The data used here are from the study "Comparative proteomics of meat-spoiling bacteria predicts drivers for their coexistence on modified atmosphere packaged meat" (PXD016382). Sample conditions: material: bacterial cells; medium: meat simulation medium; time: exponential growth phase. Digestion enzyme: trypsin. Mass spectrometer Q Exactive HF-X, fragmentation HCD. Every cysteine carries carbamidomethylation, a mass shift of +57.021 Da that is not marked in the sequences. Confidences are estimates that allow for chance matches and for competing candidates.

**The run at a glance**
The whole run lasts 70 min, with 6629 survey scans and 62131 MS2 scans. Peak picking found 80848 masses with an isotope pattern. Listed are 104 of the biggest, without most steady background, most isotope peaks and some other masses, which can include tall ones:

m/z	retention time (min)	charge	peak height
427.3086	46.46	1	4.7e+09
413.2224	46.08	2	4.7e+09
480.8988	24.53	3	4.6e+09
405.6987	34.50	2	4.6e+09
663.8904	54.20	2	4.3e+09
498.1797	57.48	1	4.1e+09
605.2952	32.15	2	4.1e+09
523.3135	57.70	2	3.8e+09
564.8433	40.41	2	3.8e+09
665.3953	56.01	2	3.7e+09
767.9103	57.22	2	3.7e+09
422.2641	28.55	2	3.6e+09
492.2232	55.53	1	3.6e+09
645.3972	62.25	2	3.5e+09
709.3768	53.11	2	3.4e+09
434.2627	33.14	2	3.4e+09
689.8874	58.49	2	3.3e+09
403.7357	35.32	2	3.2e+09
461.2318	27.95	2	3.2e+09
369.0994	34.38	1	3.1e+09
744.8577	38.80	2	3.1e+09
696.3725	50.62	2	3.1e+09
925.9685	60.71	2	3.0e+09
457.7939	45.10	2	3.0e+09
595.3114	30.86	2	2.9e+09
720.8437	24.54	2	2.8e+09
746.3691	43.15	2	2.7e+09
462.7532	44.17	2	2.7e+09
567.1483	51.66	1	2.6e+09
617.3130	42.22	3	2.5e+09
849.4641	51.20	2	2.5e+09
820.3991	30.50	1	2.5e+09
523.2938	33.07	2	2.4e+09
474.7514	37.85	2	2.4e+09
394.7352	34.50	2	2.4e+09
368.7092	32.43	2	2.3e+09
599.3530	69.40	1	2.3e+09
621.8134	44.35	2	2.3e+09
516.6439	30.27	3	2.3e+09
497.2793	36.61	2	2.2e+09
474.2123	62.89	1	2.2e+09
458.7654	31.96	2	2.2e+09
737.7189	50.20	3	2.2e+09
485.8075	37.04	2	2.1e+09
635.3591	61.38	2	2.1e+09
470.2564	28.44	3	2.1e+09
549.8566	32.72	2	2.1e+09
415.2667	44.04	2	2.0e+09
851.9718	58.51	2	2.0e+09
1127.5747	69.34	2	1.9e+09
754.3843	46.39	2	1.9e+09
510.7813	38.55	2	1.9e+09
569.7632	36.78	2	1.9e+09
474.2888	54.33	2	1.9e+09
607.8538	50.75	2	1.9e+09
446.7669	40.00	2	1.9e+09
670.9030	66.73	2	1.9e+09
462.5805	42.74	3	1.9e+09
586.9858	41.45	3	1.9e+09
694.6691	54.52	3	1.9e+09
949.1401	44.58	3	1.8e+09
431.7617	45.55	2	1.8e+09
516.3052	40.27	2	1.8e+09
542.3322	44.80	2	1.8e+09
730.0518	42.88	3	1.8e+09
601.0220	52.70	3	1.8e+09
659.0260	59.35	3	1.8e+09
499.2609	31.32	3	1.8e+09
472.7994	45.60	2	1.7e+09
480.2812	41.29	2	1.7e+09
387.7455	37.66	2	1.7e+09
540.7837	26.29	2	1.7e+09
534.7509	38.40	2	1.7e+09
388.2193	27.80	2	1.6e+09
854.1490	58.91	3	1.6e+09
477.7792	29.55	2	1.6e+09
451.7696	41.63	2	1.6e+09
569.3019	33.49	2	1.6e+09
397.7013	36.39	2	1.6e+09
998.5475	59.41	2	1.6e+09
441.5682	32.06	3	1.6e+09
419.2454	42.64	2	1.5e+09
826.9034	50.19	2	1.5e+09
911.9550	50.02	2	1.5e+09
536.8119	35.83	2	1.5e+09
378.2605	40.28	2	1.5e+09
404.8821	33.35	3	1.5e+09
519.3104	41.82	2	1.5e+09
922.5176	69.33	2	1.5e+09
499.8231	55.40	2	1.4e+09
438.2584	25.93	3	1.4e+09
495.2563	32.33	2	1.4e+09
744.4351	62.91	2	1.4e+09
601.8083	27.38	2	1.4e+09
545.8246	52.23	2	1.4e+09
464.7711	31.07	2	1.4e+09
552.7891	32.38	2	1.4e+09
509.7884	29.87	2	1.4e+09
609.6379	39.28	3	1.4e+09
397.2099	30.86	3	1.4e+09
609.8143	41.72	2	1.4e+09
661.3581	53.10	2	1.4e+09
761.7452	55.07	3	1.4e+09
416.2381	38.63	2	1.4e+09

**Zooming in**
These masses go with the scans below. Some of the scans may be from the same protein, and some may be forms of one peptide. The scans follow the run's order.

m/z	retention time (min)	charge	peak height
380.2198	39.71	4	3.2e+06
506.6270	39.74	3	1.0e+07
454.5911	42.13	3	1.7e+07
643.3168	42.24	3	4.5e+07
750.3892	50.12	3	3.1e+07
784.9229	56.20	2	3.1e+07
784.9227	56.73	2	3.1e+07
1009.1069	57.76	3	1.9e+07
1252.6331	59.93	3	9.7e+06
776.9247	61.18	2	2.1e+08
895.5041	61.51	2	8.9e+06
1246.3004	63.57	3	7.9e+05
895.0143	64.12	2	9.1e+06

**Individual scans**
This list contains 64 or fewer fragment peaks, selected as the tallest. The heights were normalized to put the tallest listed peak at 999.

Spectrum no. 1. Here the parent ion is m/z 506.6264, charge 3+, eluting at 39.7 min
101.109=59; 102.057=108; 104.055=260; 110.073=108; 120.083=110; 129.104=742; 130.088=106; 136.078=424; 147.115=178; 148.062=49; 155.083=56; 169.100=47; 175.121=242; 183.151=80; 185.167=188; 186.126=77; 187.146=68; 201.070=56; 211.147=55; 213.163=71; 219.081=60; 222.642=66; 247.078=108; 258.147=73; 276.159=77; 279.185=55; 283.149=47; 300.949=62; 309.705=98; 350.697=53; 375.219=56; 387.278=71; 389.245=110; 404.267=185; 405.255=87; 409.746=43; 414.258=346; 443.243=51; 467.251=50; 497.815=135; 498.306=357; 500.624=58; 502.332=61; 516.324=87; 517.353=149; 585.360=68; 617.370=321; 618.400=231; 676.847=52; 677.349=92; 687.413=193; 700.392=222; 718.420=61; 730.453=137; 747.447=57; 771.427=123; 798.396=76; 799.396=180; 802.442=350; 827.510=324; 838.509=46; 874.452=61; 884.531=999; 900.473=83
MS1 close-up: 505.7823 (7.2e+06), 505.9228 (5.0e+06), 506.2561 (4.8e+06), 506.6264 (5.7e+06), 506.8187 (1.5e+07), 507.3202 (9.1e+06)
Fragment annotation:
101.109 → Imm-K
102.057 → Imm-E
120.083 → Imm-F
175.121 → y1
309.705 → y5 2+
350.697 → b6 2+
375.219 → b3
404.267 → y3
409.746 → y7 2+
500.624 → parent-H2O 3+
517.353 → y4
585.360 → b5
618.400 → y5
700.392 → b6
747.447 → y6
771.427 → b7
900.473 → b8
Best candidate: FRAPIDAETITKR
Reliability: very strong, 99%
From: Pitrilysin family protein (RAK27_06505, A0AAW9K1V1)
Looks chimeric with: KGPLTEVLR (2+, m/z 506.82): b2 186.126, y3 387.278, y4 516.324, y5 617.370, y6 730.453, y7 827.510, y8 884.531

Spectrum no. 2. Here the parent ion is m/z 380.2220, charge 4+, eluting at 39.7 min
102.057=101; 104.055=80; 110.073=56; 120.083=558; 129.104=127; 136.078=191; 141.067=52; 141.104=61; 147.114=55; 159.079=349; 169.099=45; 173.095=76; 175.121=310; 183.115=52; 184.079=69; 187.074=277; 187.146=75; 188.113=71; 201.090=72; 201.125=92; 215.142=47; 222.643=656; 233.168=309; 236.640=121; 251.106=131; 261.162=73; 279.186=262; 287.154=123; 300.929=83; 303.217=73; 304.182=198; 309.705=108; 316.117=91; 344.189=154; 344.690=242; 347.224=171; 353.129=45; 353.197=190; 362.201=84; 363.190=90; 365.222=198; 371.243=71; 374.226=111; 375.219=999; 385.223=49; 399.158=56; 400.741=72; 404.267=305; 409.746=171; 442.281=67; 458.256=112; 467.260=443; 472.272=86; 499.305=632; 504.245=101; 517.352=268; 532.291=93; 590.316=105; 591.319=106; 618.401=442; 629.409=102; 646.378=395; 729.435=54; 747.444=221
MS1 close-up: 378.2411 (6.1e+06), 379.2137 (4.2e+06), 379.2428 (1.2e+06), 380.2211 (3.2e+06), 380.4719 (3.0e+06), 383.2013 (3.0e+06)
Same neutral mass as scan 1, at another charge and at about the same time. Shared peaks include that scan's b3, y1, y3, y4, y5, y5 2+, y6 and y7 2+.
Fragment annotation:
102.057 → Imm-E
120.083 → Imm-F
141.104 → internal AP-CO
159.079 → internal DA-CO
169.099 → internal AP
173.095 → internal AE-CO
175.121 → y1
187.074 → internal DA
187.146 → internal TI-CO
188.113 → b3 2+
201.090 → internal AE
215.142 → internal TI
236.640 → b4 2+
287.154 → b2-NH3
303.217 → y2
304.182 → b2
309.705 → y5 2+
316.117 → internal DAE
347.224 → a3
365.222 → y6-H2O 2+
374.226 → y6 2+
375.219 → b3
400.741 → y7-H2O 2+
404.267 → y3
409.746 → y7 2+
458.256 → y8-H2O 2+
467.260 → y8 2+
472.272 → b4
517.352 → y4
618.401 → y5
729.435 → y6-H2O
747.444 → y6
Best candidate: FRAPIDAETITKR
Reliability: very strong, 99%
From: Pitrilysin family protein (RAK27_06505, A0AAW9K1V1)

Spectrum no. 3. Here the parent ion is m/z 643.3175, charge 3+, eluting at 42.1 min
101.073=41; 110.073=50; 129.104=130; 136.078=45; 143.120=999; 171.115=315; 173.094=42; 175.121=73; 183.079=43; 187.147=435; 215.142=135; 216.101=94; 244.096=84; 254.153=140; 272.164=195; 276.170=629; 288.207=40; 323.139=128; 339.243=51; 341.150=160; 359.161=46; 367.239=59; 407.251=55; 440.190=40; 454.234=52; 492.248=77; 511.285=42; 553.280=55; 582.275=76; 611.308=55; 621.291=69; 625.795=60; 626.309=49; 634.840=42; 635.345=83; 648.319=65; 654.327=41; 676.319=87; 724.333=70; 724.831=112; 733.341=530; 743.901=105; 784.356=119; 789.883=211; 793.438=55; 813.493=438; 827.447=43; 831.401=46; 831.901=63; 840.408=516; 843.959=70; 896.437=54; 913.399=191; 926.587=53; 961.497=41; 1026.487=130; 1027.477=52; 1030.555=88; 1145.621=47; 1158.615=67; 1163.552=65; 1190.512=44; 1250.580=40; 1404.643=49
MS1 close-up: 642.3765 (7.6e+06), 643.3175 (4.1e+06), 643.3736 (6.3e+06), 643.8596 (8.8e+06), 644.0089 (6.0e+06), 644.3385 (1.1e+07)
Fragment annotation: none made
Best candidate: no reliable match

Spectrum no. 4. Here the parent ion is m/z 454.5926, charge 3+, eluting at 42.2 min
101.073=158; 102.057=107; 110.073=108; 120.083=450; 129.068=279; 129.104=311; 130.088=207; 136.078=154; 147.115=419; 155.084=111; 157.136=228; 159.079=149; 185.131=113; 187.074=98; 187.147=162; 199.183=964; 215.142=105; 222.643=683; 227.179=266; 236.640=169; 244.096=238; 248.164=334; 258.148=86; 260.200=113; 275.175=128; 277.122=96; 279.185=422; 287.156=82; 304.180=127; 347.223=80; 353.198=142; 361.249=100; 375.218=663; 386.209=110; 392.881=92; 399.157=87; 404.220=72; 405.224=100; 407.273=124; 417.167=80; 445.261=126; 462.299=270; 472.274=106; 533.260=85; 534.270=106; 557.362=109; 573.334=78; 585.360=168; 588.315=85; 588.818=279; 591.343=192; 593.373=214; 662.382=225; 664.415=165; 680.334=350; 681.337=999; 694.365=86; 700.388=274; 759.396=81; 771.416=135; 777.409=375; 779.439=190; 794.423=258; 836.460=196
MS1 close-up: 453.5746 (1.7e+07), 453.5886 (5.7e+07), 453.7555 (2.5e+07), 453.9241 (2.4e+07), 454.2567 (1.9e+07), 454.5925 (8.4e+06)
Compared with scan 1, this peptide measures about 156.10 Da lighter. Recurring here: scan 1's b3, b5 and b6. Moved by the same mass: that scan's y3 to 248.164 (y2 here), y4 to 361.249 (y3 here), y5 to 462.299 (y4 here), y6 to 591.343 (y5 here).
Fragment annotation:
102.057 → Imm-E
120.083 → Imm-F
129.104 → y1-H2O
130.088 → y1-NH3
147.115 → y1
236.640 → b4 2+
248.164 → y2
287.156 → b2-NH3
304.180 → b2
347.223 → a3
361.249 → y3
375.218 → b3
417.167 → internal DAET
462.299 → y4
472.274 → b4
557.362 → a5
573.334 → y5-H2O
585.360 → b5
591.343 → y5
662.382 → y6
700.388 → b6
759.396 → y7-H2O
777.409 → y7
Best candidate: FRAPIDAETITK
Reliability: very strong, 99%
From: Pitrilysin family protein (RAK27_06505, A0AAW9K1V1)

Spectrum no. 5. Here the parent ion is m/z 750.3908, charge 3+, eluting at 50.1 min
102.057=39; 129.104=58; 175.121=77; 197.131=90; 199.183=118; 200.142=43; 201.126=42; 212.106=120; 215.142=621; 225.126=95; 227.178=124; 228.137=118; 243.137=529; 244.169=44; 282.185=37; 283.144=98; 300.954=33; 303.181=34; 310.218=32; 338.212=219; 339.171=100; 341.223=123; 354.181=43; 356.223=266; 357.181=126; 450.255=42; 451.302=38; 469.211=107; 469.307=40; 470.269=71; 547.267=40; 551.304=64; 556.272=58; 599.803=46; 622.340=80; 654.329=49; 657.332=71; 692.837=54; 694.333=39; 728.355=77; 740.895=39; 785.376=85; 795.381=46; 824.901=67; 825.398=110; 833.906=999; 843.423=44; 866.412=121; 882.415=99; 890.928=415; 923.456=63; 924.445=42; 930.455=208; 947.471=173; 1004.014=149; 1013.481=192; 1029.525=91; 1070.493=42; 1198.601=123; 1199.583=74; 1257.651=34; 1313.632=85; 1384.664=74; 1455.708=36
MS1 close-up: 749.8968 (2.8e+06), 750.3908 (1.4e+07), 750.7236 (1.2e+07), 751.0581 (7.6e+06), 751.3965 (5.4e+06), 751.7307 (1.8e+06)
Fragment annotation:
102.057 → a1
175.121 → y1
199.183 → internal IL-CO
200.142 → internal LN-CO
212.106 → internal NP
215.142 → a2
225.126 → b2-H2O
227.178 → internal IL
228.137 → internal LN
243.137 → b2
283.144 → internal PNA
303.181 → y2
338.212 → b3-H2O
341.223 → internal LLN
354.181 → internal PNAA
356.223 → b3
450.255 → y3
451.302 → b4-H2O
469.211 → internal PNAAD
469.307 → b4
551.304 → y4
599.803 → y10 2+
622.340 → y5
692.837 → y12 2+
728.355 → y13 2+
785.376 → y14 2+
824.901 → y15-H2O 2+
825.398 → y15-NH3 2+
833.906 → y15 2+
866.412 → y7
882.415 → y16-NH3 2+
890.928 → y16 2+
947.471 → y17 2+
1004.014 → y18 2+
1013.481 → y8
1198.601 → y10
1313.632 → y11
1384.664 → y12
1455.708 → y13
Best candidate: EILLNPNAADGKFDEATFQR
Reliability: very strong, 99%
From: Pitrilysin family protein (RAK27_06505, A0AAW9K1V1)
Looks chimeric with: ELNLVSWNGNQPK (2+, m/z 749.90): y2 244.169, b3 357.181, b4 470.269, y7 843.423, y8 930.455, y9 1029.525

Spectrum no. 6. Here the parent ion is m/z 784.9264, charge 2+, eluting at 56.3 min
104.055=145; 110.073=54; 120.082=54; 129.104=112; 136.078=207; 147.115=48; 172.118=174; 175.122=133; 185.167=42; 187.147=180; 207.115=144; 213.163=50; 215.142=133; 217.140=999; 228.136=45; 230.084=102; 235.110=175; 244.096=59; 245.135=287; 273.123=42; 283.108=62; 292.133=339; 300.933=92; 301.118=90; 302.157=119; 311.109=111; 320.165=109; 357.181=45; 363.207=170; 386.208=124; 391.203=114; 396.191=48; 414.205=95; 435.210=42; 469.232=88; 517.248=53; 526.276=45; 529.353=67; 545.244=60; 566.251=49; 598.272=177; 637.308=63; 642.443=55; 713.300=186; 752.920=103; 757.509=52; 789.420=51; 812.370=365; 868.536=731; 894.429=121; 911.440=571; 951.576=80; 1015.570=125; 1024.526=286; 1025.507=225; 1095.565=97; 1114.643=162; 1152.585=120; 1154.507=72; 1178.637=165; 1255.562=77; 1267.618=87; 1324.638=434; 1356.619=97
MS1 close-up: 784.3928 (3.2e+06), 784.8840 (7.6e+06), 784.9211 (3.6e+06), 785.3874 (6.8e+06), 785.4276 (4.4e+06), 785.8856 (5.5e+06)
Fragment annotation:
104.055 → Imm-M
136.078 → Imm-Y
175.122 → y1
207.115 → a2
235.110 → b2
292.133 → b3
320.165 → internal YGV
363.207 → a4
391.203 → b4
529.353 → y5
637.308 → b6-CH4SO
642.443 → y6
752.920 → parent-CH4SO 2+
868.536 → y8
951.576 → y9-CH4SO
1015.570 → y9
1114.643 → y10-CH4SO
1178.637 → y10
Best candidate: AYGVYM(ox)PELGLLAR
Reliability: strong, 90%
From: Thiol peroxidase (tpx, A0AAW9K8T2)
Looks chimeric with: TLTTEMSQLMMER (2+, m/z 785.88): b2 215.142, y3 435.210, y4 566.251, y7 894.429, y9 1154.507, y10 1255.562, y11 1356.619

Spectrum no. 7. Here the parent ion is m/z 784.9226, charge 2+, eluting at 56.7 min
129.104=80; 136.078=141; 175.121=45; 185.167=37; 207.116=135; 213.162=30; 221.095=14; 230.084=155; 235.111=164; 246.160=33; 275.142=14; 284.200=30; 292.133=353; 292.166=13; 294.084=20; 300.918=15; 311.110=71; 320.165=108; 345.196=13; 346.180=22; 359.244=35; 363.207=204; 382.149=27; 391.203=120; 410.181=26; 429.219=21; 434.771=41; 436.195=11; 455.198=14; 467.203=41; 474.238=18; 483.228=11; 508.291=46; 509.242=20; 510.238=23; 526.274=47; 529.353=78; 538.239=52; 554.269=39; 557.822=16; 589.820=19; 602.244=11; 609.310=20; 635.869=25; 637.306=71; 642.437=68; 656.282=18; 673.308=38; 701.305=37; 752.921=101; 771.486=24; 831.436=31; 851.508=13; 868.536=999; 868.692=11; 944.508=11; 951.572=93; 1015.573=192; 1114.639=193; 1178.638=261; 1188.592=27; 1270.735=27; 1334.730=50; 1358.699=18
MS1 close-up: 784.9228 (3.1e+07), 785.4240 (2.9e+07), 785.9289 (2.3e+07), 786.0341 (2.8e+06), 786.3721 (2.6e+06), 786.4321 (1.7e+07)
Same precursor as scan 6 and at about the same time. Recurring here: that scan's b3, b4, y1, y5, y6, y8, y9 and y10.
Fragment annotation:
136.078 → Imm-Y
175.121 → y1
207.116 → a2
221.095 → internal YG
235.111 → b2
246.160 → y2
284.200 → internal LGL
292.133 → b3
311.110 → internal YM(ox)
320.165 → internal YGV
359.244 → y3
363.207 → a4
391.203 → b4
410.181 → internal VYM(ox)
434.771 → y8 2+
467.203 → internal GVYM(ox)
483.228 → internal YGVY
508.291 → y9 2+
526.274 → a5
529.353 → y5
554.269 → b5
557.822 → y10-CH4SO 2+
589.820 → y10 2+
637.306 → b6-CH4SO
642.437 → y6
673.308 → a6
701.305 → b6
752.921 → parent-CH4SO 2+
771.486 → y7
851.508 → y8-NH3
868.536 → y8
951.572 → y9-CH4SO
1015.573 → y9
1114.639 → y10-CH4SO
1178.638 → y10
1270.735 → y12-CH4SO
1334.730 → y12
Best candidate: AYGVYM(ox)PELGLLAR
Reliability: very strong, 99%
From: Thiol peroxidase (tpx, A0AAW9K8T2)

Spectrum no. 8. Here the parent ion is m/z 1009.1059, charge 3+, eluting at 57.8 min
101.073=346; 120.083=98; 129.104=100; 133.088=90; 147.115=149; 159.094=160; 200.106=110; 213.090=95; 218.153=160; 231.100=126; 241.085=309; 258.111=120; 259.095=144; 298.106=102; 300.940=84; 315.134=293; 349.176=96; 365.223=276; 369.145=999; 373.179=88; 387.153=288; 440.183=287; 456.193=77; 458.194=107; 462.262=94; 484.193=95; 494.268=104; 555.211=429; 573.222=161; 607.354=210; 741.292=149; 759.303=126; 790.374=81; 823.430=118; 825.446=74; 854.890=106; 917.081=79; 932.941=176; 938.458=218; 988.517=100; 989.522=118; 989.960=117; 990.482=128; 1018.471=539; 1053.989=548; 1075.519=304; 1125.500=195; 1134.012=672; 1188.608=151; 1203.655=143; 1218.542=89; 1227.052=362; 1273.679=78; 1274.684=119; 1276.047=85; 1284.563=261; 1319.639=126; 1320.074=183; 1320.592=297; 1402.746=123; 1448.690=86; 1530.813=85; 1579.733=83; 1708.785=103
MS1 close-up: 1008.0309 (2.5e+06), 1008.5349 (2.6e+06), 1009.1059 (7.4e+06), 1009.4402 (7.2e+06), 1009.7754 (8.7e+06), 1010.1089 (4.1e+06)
Fragment annotation:
101.073 → Imm-Q
120.083 → Imm-F
129.104 → y1-H2O
147.115 → y1
159.094 → Imm-W
200.106 → internal QA
218.153 → y2
231.100 → a2
241.085 → b2-H2O
258.111 → internal EQ
259.095 → b2
315.134 → internal QAD
365.223 → y3
369.145 → b3-H2O
387.153 → b3
440.183 → b4-H2O
458.194 → b4
494.268 → y4
555.211 → b5-H2O
573.222 → b5
607.354 → y5
741.292 → b6-H2O
759.303 → b6
790.374 → y13 2+
823.430 → y7
854.890 → y14 2+
932.941 → y16 2+
938.458 → y8
989.960 → y17 2+
1018.471 → y18 2+
1053.989 → y19 2+
1075.519 → y9
1125.500 → y20-NH3 2+
1134.012 → y20 2+
1188.608 → y10
1218.542 → y21-NH3 2+
1227.052 → y21 2+
1276.047 → y22-NH3 2+
1284.563 → y22 2+
1319.639 → y11
1320.074 → y23 2+
1448.690 → y12
1579.733 → y13
1708.785 → y14
Best candidate: EEQADWCAGNGVEMEMLHDTDLEFAK
Reliability: very strong, 99%
From: Thiol peroxidase (tpx, A0AAW9K8T2)

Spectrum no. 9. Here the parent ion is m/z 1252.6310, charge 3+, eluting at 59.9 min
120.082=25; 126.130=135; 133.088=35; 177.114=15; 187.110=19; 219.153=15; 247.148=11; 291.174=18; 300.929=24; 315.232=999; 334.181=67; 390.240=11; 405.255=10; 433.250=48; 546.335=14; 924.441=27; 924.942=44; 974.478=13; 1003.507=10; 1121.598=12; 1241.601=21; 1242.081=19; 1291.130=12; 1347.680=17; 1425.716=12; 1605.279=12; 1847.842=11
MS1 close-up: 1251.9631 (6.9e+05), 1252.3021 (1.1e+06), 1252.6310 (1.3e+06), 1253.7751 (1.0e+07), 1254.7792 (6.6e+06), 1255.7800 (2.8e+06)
Fragment annotation:
120.082 → Imm-F
187.110 → b2
334.181 → b3
390.240 → y4
405.255 → a4
433.250 → b4
546.335 → b5
924.441 → y17 2+
924.942 → y17 2+ isotope
1121.598 → y11
Best candidate: SVFVIDQDGVLVYEEIVPEM(ox)SHEPDYTAALAATK with an M+3 precursor
Reliability: weak, 55%
Competing matches: SVFVIDQ(deam)DGVLVYEEIVPEM(ox)SHEPDYTAALAATK with an M+2 precursor (very weak, 5%)
A deamidated peptide is hard to tell from a heavier isotope of the unmodified one.
From: Thiol peroxidase (tpx, A0AAW9K8T2), if the peptide is right

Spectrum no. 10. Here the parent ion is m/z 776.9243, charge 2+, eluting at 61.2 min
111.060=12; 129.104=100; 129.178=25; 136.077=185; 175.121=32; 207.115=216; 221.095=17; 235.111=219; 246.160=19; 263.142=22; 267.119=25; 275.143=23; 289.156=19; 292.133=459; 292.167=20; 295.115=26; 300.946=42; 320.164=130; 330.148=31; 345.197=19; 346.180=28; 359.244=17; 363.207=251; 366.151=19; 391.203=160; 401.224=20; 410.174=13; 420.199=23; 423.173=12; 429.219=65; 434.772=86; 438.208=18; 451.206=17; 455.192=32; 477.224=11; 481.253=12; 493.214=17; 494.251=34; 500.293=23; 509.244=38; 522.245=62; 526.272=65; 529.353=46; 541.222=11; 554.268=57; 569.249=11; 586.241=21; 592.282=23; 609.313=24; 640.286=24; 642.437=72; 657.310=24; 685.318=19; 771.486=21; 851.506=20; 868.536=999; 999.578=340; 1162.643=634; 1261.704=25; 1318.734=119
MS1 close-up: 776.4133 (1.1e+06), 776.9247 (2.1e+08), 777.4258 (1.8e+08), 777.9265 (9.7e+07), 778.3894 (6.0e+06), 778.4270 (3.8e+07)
Relative to scan 7, the neutral mass is about 16.00 Da lighter. Recurring here: that scan's y1, y2, y3, y5, y6, y7, y8 and y8 2+. Moved by the same mass, divided by the ion's charge: that scan's y9 to 999.578, y9 2+ to 500.293, y10 to 1162.643, y12 to 1318.734.
Fragment annotation:
136.077 → Imm-Y
175.121 → y1
207.115 → a2
221.095 → internal YG
235.111 → b2
246.160 → y2
263.142 → internal VY
267.119 → internal YM-CO
292.133 → b3
295.115 → internal YM
320.164 → internal YGV
359.244 → y3
363.207 → a4
391.203 → b4
434.772 → y8 2+
451.206 → internal GVYM
500.293 → y9 2+
526.272 → a5
529.353 → y5
554.268 → b5
642.437 → y6
771.486 → y7
851.506 → y8-NH3
868.536 → y8
999.578 → y9
1162.643 → y10
1261.704 → y11
1318.734 → y12
Best candidate: AYGVYMPELGLLAR
Reliability: very strong, 99%
From: Thiol peroxidase (tpx, A0AAW9K8T2)

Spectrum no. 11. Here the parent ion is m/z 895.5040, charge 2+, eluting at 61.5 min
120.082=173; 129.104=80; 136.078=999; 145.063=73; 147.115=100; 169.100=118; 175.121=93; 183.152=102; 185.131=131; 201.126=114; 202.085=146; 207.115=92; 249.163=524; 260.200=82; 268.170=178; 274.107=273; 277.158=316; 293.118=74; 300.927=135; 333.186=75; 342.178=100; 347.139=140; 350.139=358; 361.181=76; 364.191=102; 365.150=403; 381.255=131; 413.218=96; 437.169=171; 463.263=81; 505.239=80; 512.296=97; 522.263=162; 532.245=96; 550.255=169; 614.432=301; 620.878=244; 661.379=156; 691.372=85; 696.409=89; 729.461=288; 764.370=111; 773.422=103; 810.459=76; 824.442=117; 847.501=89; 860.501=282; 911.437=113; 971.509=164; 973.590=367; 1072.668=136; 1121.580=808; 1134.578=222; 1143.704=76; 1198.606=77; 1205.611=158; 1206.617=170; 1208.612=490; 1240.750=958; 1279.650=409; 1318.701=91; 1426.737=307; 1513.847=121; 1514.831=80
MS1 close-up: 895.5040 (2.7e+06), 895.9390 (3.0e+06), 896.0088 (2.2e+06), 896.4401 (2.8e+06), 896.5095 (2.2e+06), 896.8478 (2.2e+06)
Fragment annotation:
129.104 → y1-H2O
136.078 → Imm-Y
147.115 → y1
249.163 → a2
260.200 → y2
268.170 → internal PAV
274.107 → internal SGE
277.158 → b2
364.191 → b3
381.255 → internal PAVL
512.296 → internal PAVLM
522.263 → a5
532.245 → b5-H2O
550.255 → b5
614.432 → y6
620.878 → y12 2+
729.461 → y7
860.501 → y8
973.590 → y9
1143.704 → y11
1240.750 → y12
1513.847 → y15
Best candidate: YLSGEPAVLMN(deam)GIALLK
Reliability: very strong, 99%
From: Pitrilysin family protein (RAK27_06505, A0AAW9K1V1)

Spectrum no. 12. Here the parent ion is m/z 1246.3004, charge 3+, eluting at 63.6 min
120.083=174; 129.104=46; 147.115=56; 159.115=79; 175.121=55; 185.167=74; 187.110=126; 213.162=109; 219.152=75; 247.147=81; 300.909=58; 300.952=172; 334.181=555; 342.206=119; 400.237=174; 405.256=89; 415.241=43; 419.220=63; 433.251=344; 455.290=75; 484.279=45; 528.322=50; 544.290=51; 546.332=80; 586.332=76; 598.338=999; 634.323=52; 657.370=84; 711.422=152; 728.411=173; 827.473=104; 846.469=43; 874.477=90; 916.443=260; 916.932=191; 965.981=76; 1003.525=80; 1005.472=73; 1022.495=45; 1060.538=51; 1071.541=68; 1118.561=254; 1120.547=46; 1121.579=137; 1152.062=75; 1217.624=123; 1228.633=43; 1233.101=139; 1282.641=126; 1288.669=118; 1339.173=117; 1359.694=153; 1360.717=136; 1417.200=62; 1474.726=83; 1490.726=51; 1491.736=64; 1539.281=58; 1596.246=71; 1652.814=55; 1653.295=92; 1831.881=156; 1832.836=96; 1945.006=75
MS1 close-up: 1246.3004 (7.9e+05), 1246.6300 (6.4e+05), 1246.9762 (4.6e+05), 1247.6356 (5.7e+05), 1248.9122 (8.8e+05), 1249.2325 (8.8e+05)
Fragment annotation:
120.083 → Imm-F
129.104 → y1-H2O
147.115 → y1
159.115 → a2
187.110 → b2
334.181 → b3
342.206 → internal EIV
405.256 → a4
415.241 → b4-H2O
433.251 → b4
528.322 → b5-H2O
546.332 → b5
916.443 → y17 2+
965.981 → y18 2+
1022.495 → y19 2+
1060.538 → b10
1121.579 → y11
1233.101 → y22 2+
1282.641 → y23 2+
1339.173 → y24 2+
1417.200 → y26 2+
1474.726 → y14
1596.246 → y29 2+
1652.814 → y30 2+
1831.881 → y17
Best candidate: SVFVIDQDGVLVYEEIVPEMSHEPDYTAALAATK
Reliability: strong, 90%
From: Thiol peroxidase (tpx, A0AAW9K8T2)

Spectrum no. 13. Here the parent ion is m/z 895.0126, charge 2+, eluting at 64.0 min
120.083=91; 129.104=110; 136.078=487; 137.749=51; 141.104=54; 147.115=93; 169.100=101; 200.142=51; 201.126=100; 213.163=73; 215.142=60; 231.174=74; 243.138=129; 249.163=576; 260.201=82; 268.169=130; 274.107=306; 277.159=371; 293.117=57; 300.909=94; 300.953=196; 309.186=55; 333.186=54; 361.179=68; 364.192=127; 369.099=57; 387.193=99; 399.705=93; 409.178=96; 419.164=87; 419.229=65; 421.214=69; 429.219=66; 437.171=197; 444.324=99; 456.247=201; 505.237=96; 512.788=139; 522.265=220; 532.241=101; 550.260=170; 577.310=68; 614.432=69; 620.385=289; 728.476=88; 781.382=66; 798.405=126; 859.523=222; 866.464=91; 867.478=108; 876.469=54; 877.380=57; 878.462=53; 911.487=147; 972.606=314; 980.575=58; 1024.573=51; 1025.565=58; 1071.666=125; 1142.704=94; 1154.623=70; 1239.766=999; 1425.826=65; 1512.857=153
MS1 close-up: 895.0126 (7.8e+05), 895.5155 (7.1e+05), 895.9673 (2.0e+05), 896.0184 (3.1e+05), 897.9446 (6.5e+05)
Against scan 11, the neutral mass is about 0.98 Da lighter. Recurring here: that scan's b2, b3, b5, y1, y2 and y6. Moved by the same mass: that scan's y7 to 728.476, y8 to 859.523, y9 to 972.606, y11 to 1142.704, y12 to 1239.766.
Fragment annotation:
129.104 → y1-H2O
136.078 → Imm-Y
141.104 → internal PA-CO
147.115 → y1
169.100 → internal PA
201.126 → internal LS
213.163 → internal VL
249.163 → a2
260.201 → y2
268.169 → internal PAV
274.107 → internal SGE
277.159 → b2
364.192 → b3
387.193 → internal LSGE
421.214 → b4
444.324 → y4
522.265 → a5
550.260 → b5
614.432 → y6
620.385 → y12 2+
728.476 → y7
859.523 → y8
972.606 → y9
1071.666 → y10
1142.704 → y11
1239.766 → y12
1425.826 → y14
1512.857 → y15
Best candidate: YLSGEPAVLMNGIALLK
Reliability: very strong, 99%
From: Pitrilysin family protein (RAK27_06505, A0AAW9K1V1)

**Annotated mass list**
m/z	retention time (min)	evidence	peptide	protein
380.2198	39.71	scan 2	FRAPIDAETITKR	Pitrilysin family protein (A0AAW9K1V1)
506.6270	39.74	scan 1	FRAPIDAETITKR	Pitrilysin family protein (A0AAW9K1V1)
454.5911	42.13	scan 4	FRAPIDAETITK	Pitrilysin family protein (A0AAW9K1V1)
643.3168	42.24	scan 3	no label	-
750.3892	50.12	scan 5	EILLNPNAADGKFDEATFQR	Pitrilysin family protein (A0AAW9K1V1)
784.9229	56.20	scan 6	AYGVYM(ox)PELGLLAR	tpx
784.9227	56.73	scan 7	AYGVYM(ox)PELGLLAR	tpx
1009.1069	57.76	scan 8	EEQADWCAGNGVEMEMLHDTDLEFAK	tpx
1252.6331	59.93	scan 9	SVFVIDQDGVLVYEEIVPEM(ox)SHEPDYTAALAATK with an M+3 precursor (uncertain)	tpx, if the peptide is right
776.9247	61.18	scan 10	AYGVYMPELGLLAR	tpx
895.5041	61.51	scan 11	YLSGEPAVLMN(deam)GIALLK	Pitrilysin family protein (A0AAW9K1V1)
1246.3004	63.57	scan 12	SVFVIDQDGVLVYEEIVPEMSHEPDYTAALAATK	tpx
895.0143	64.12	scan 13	YLSGEPAVLMNGIALLK	Pitrilysin family protein (A0AAW9K1V1)

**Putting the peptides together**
- Scans 1, 2, 4, 5, 11 and 13: 4 peptides of Pitrilysin family protein (RAK27_06505, A0AAW9K1V1). These scans cover residues 28-40 and 96-132 of its 418 residues.
- Scans 6, 7, 8, 10 and 12: 3 peptides of Thiol peroxidase (tpx, A0AAW9K8T2). These scans cover residues 87-160 of its 163 residues. Scan 9 may belong here too.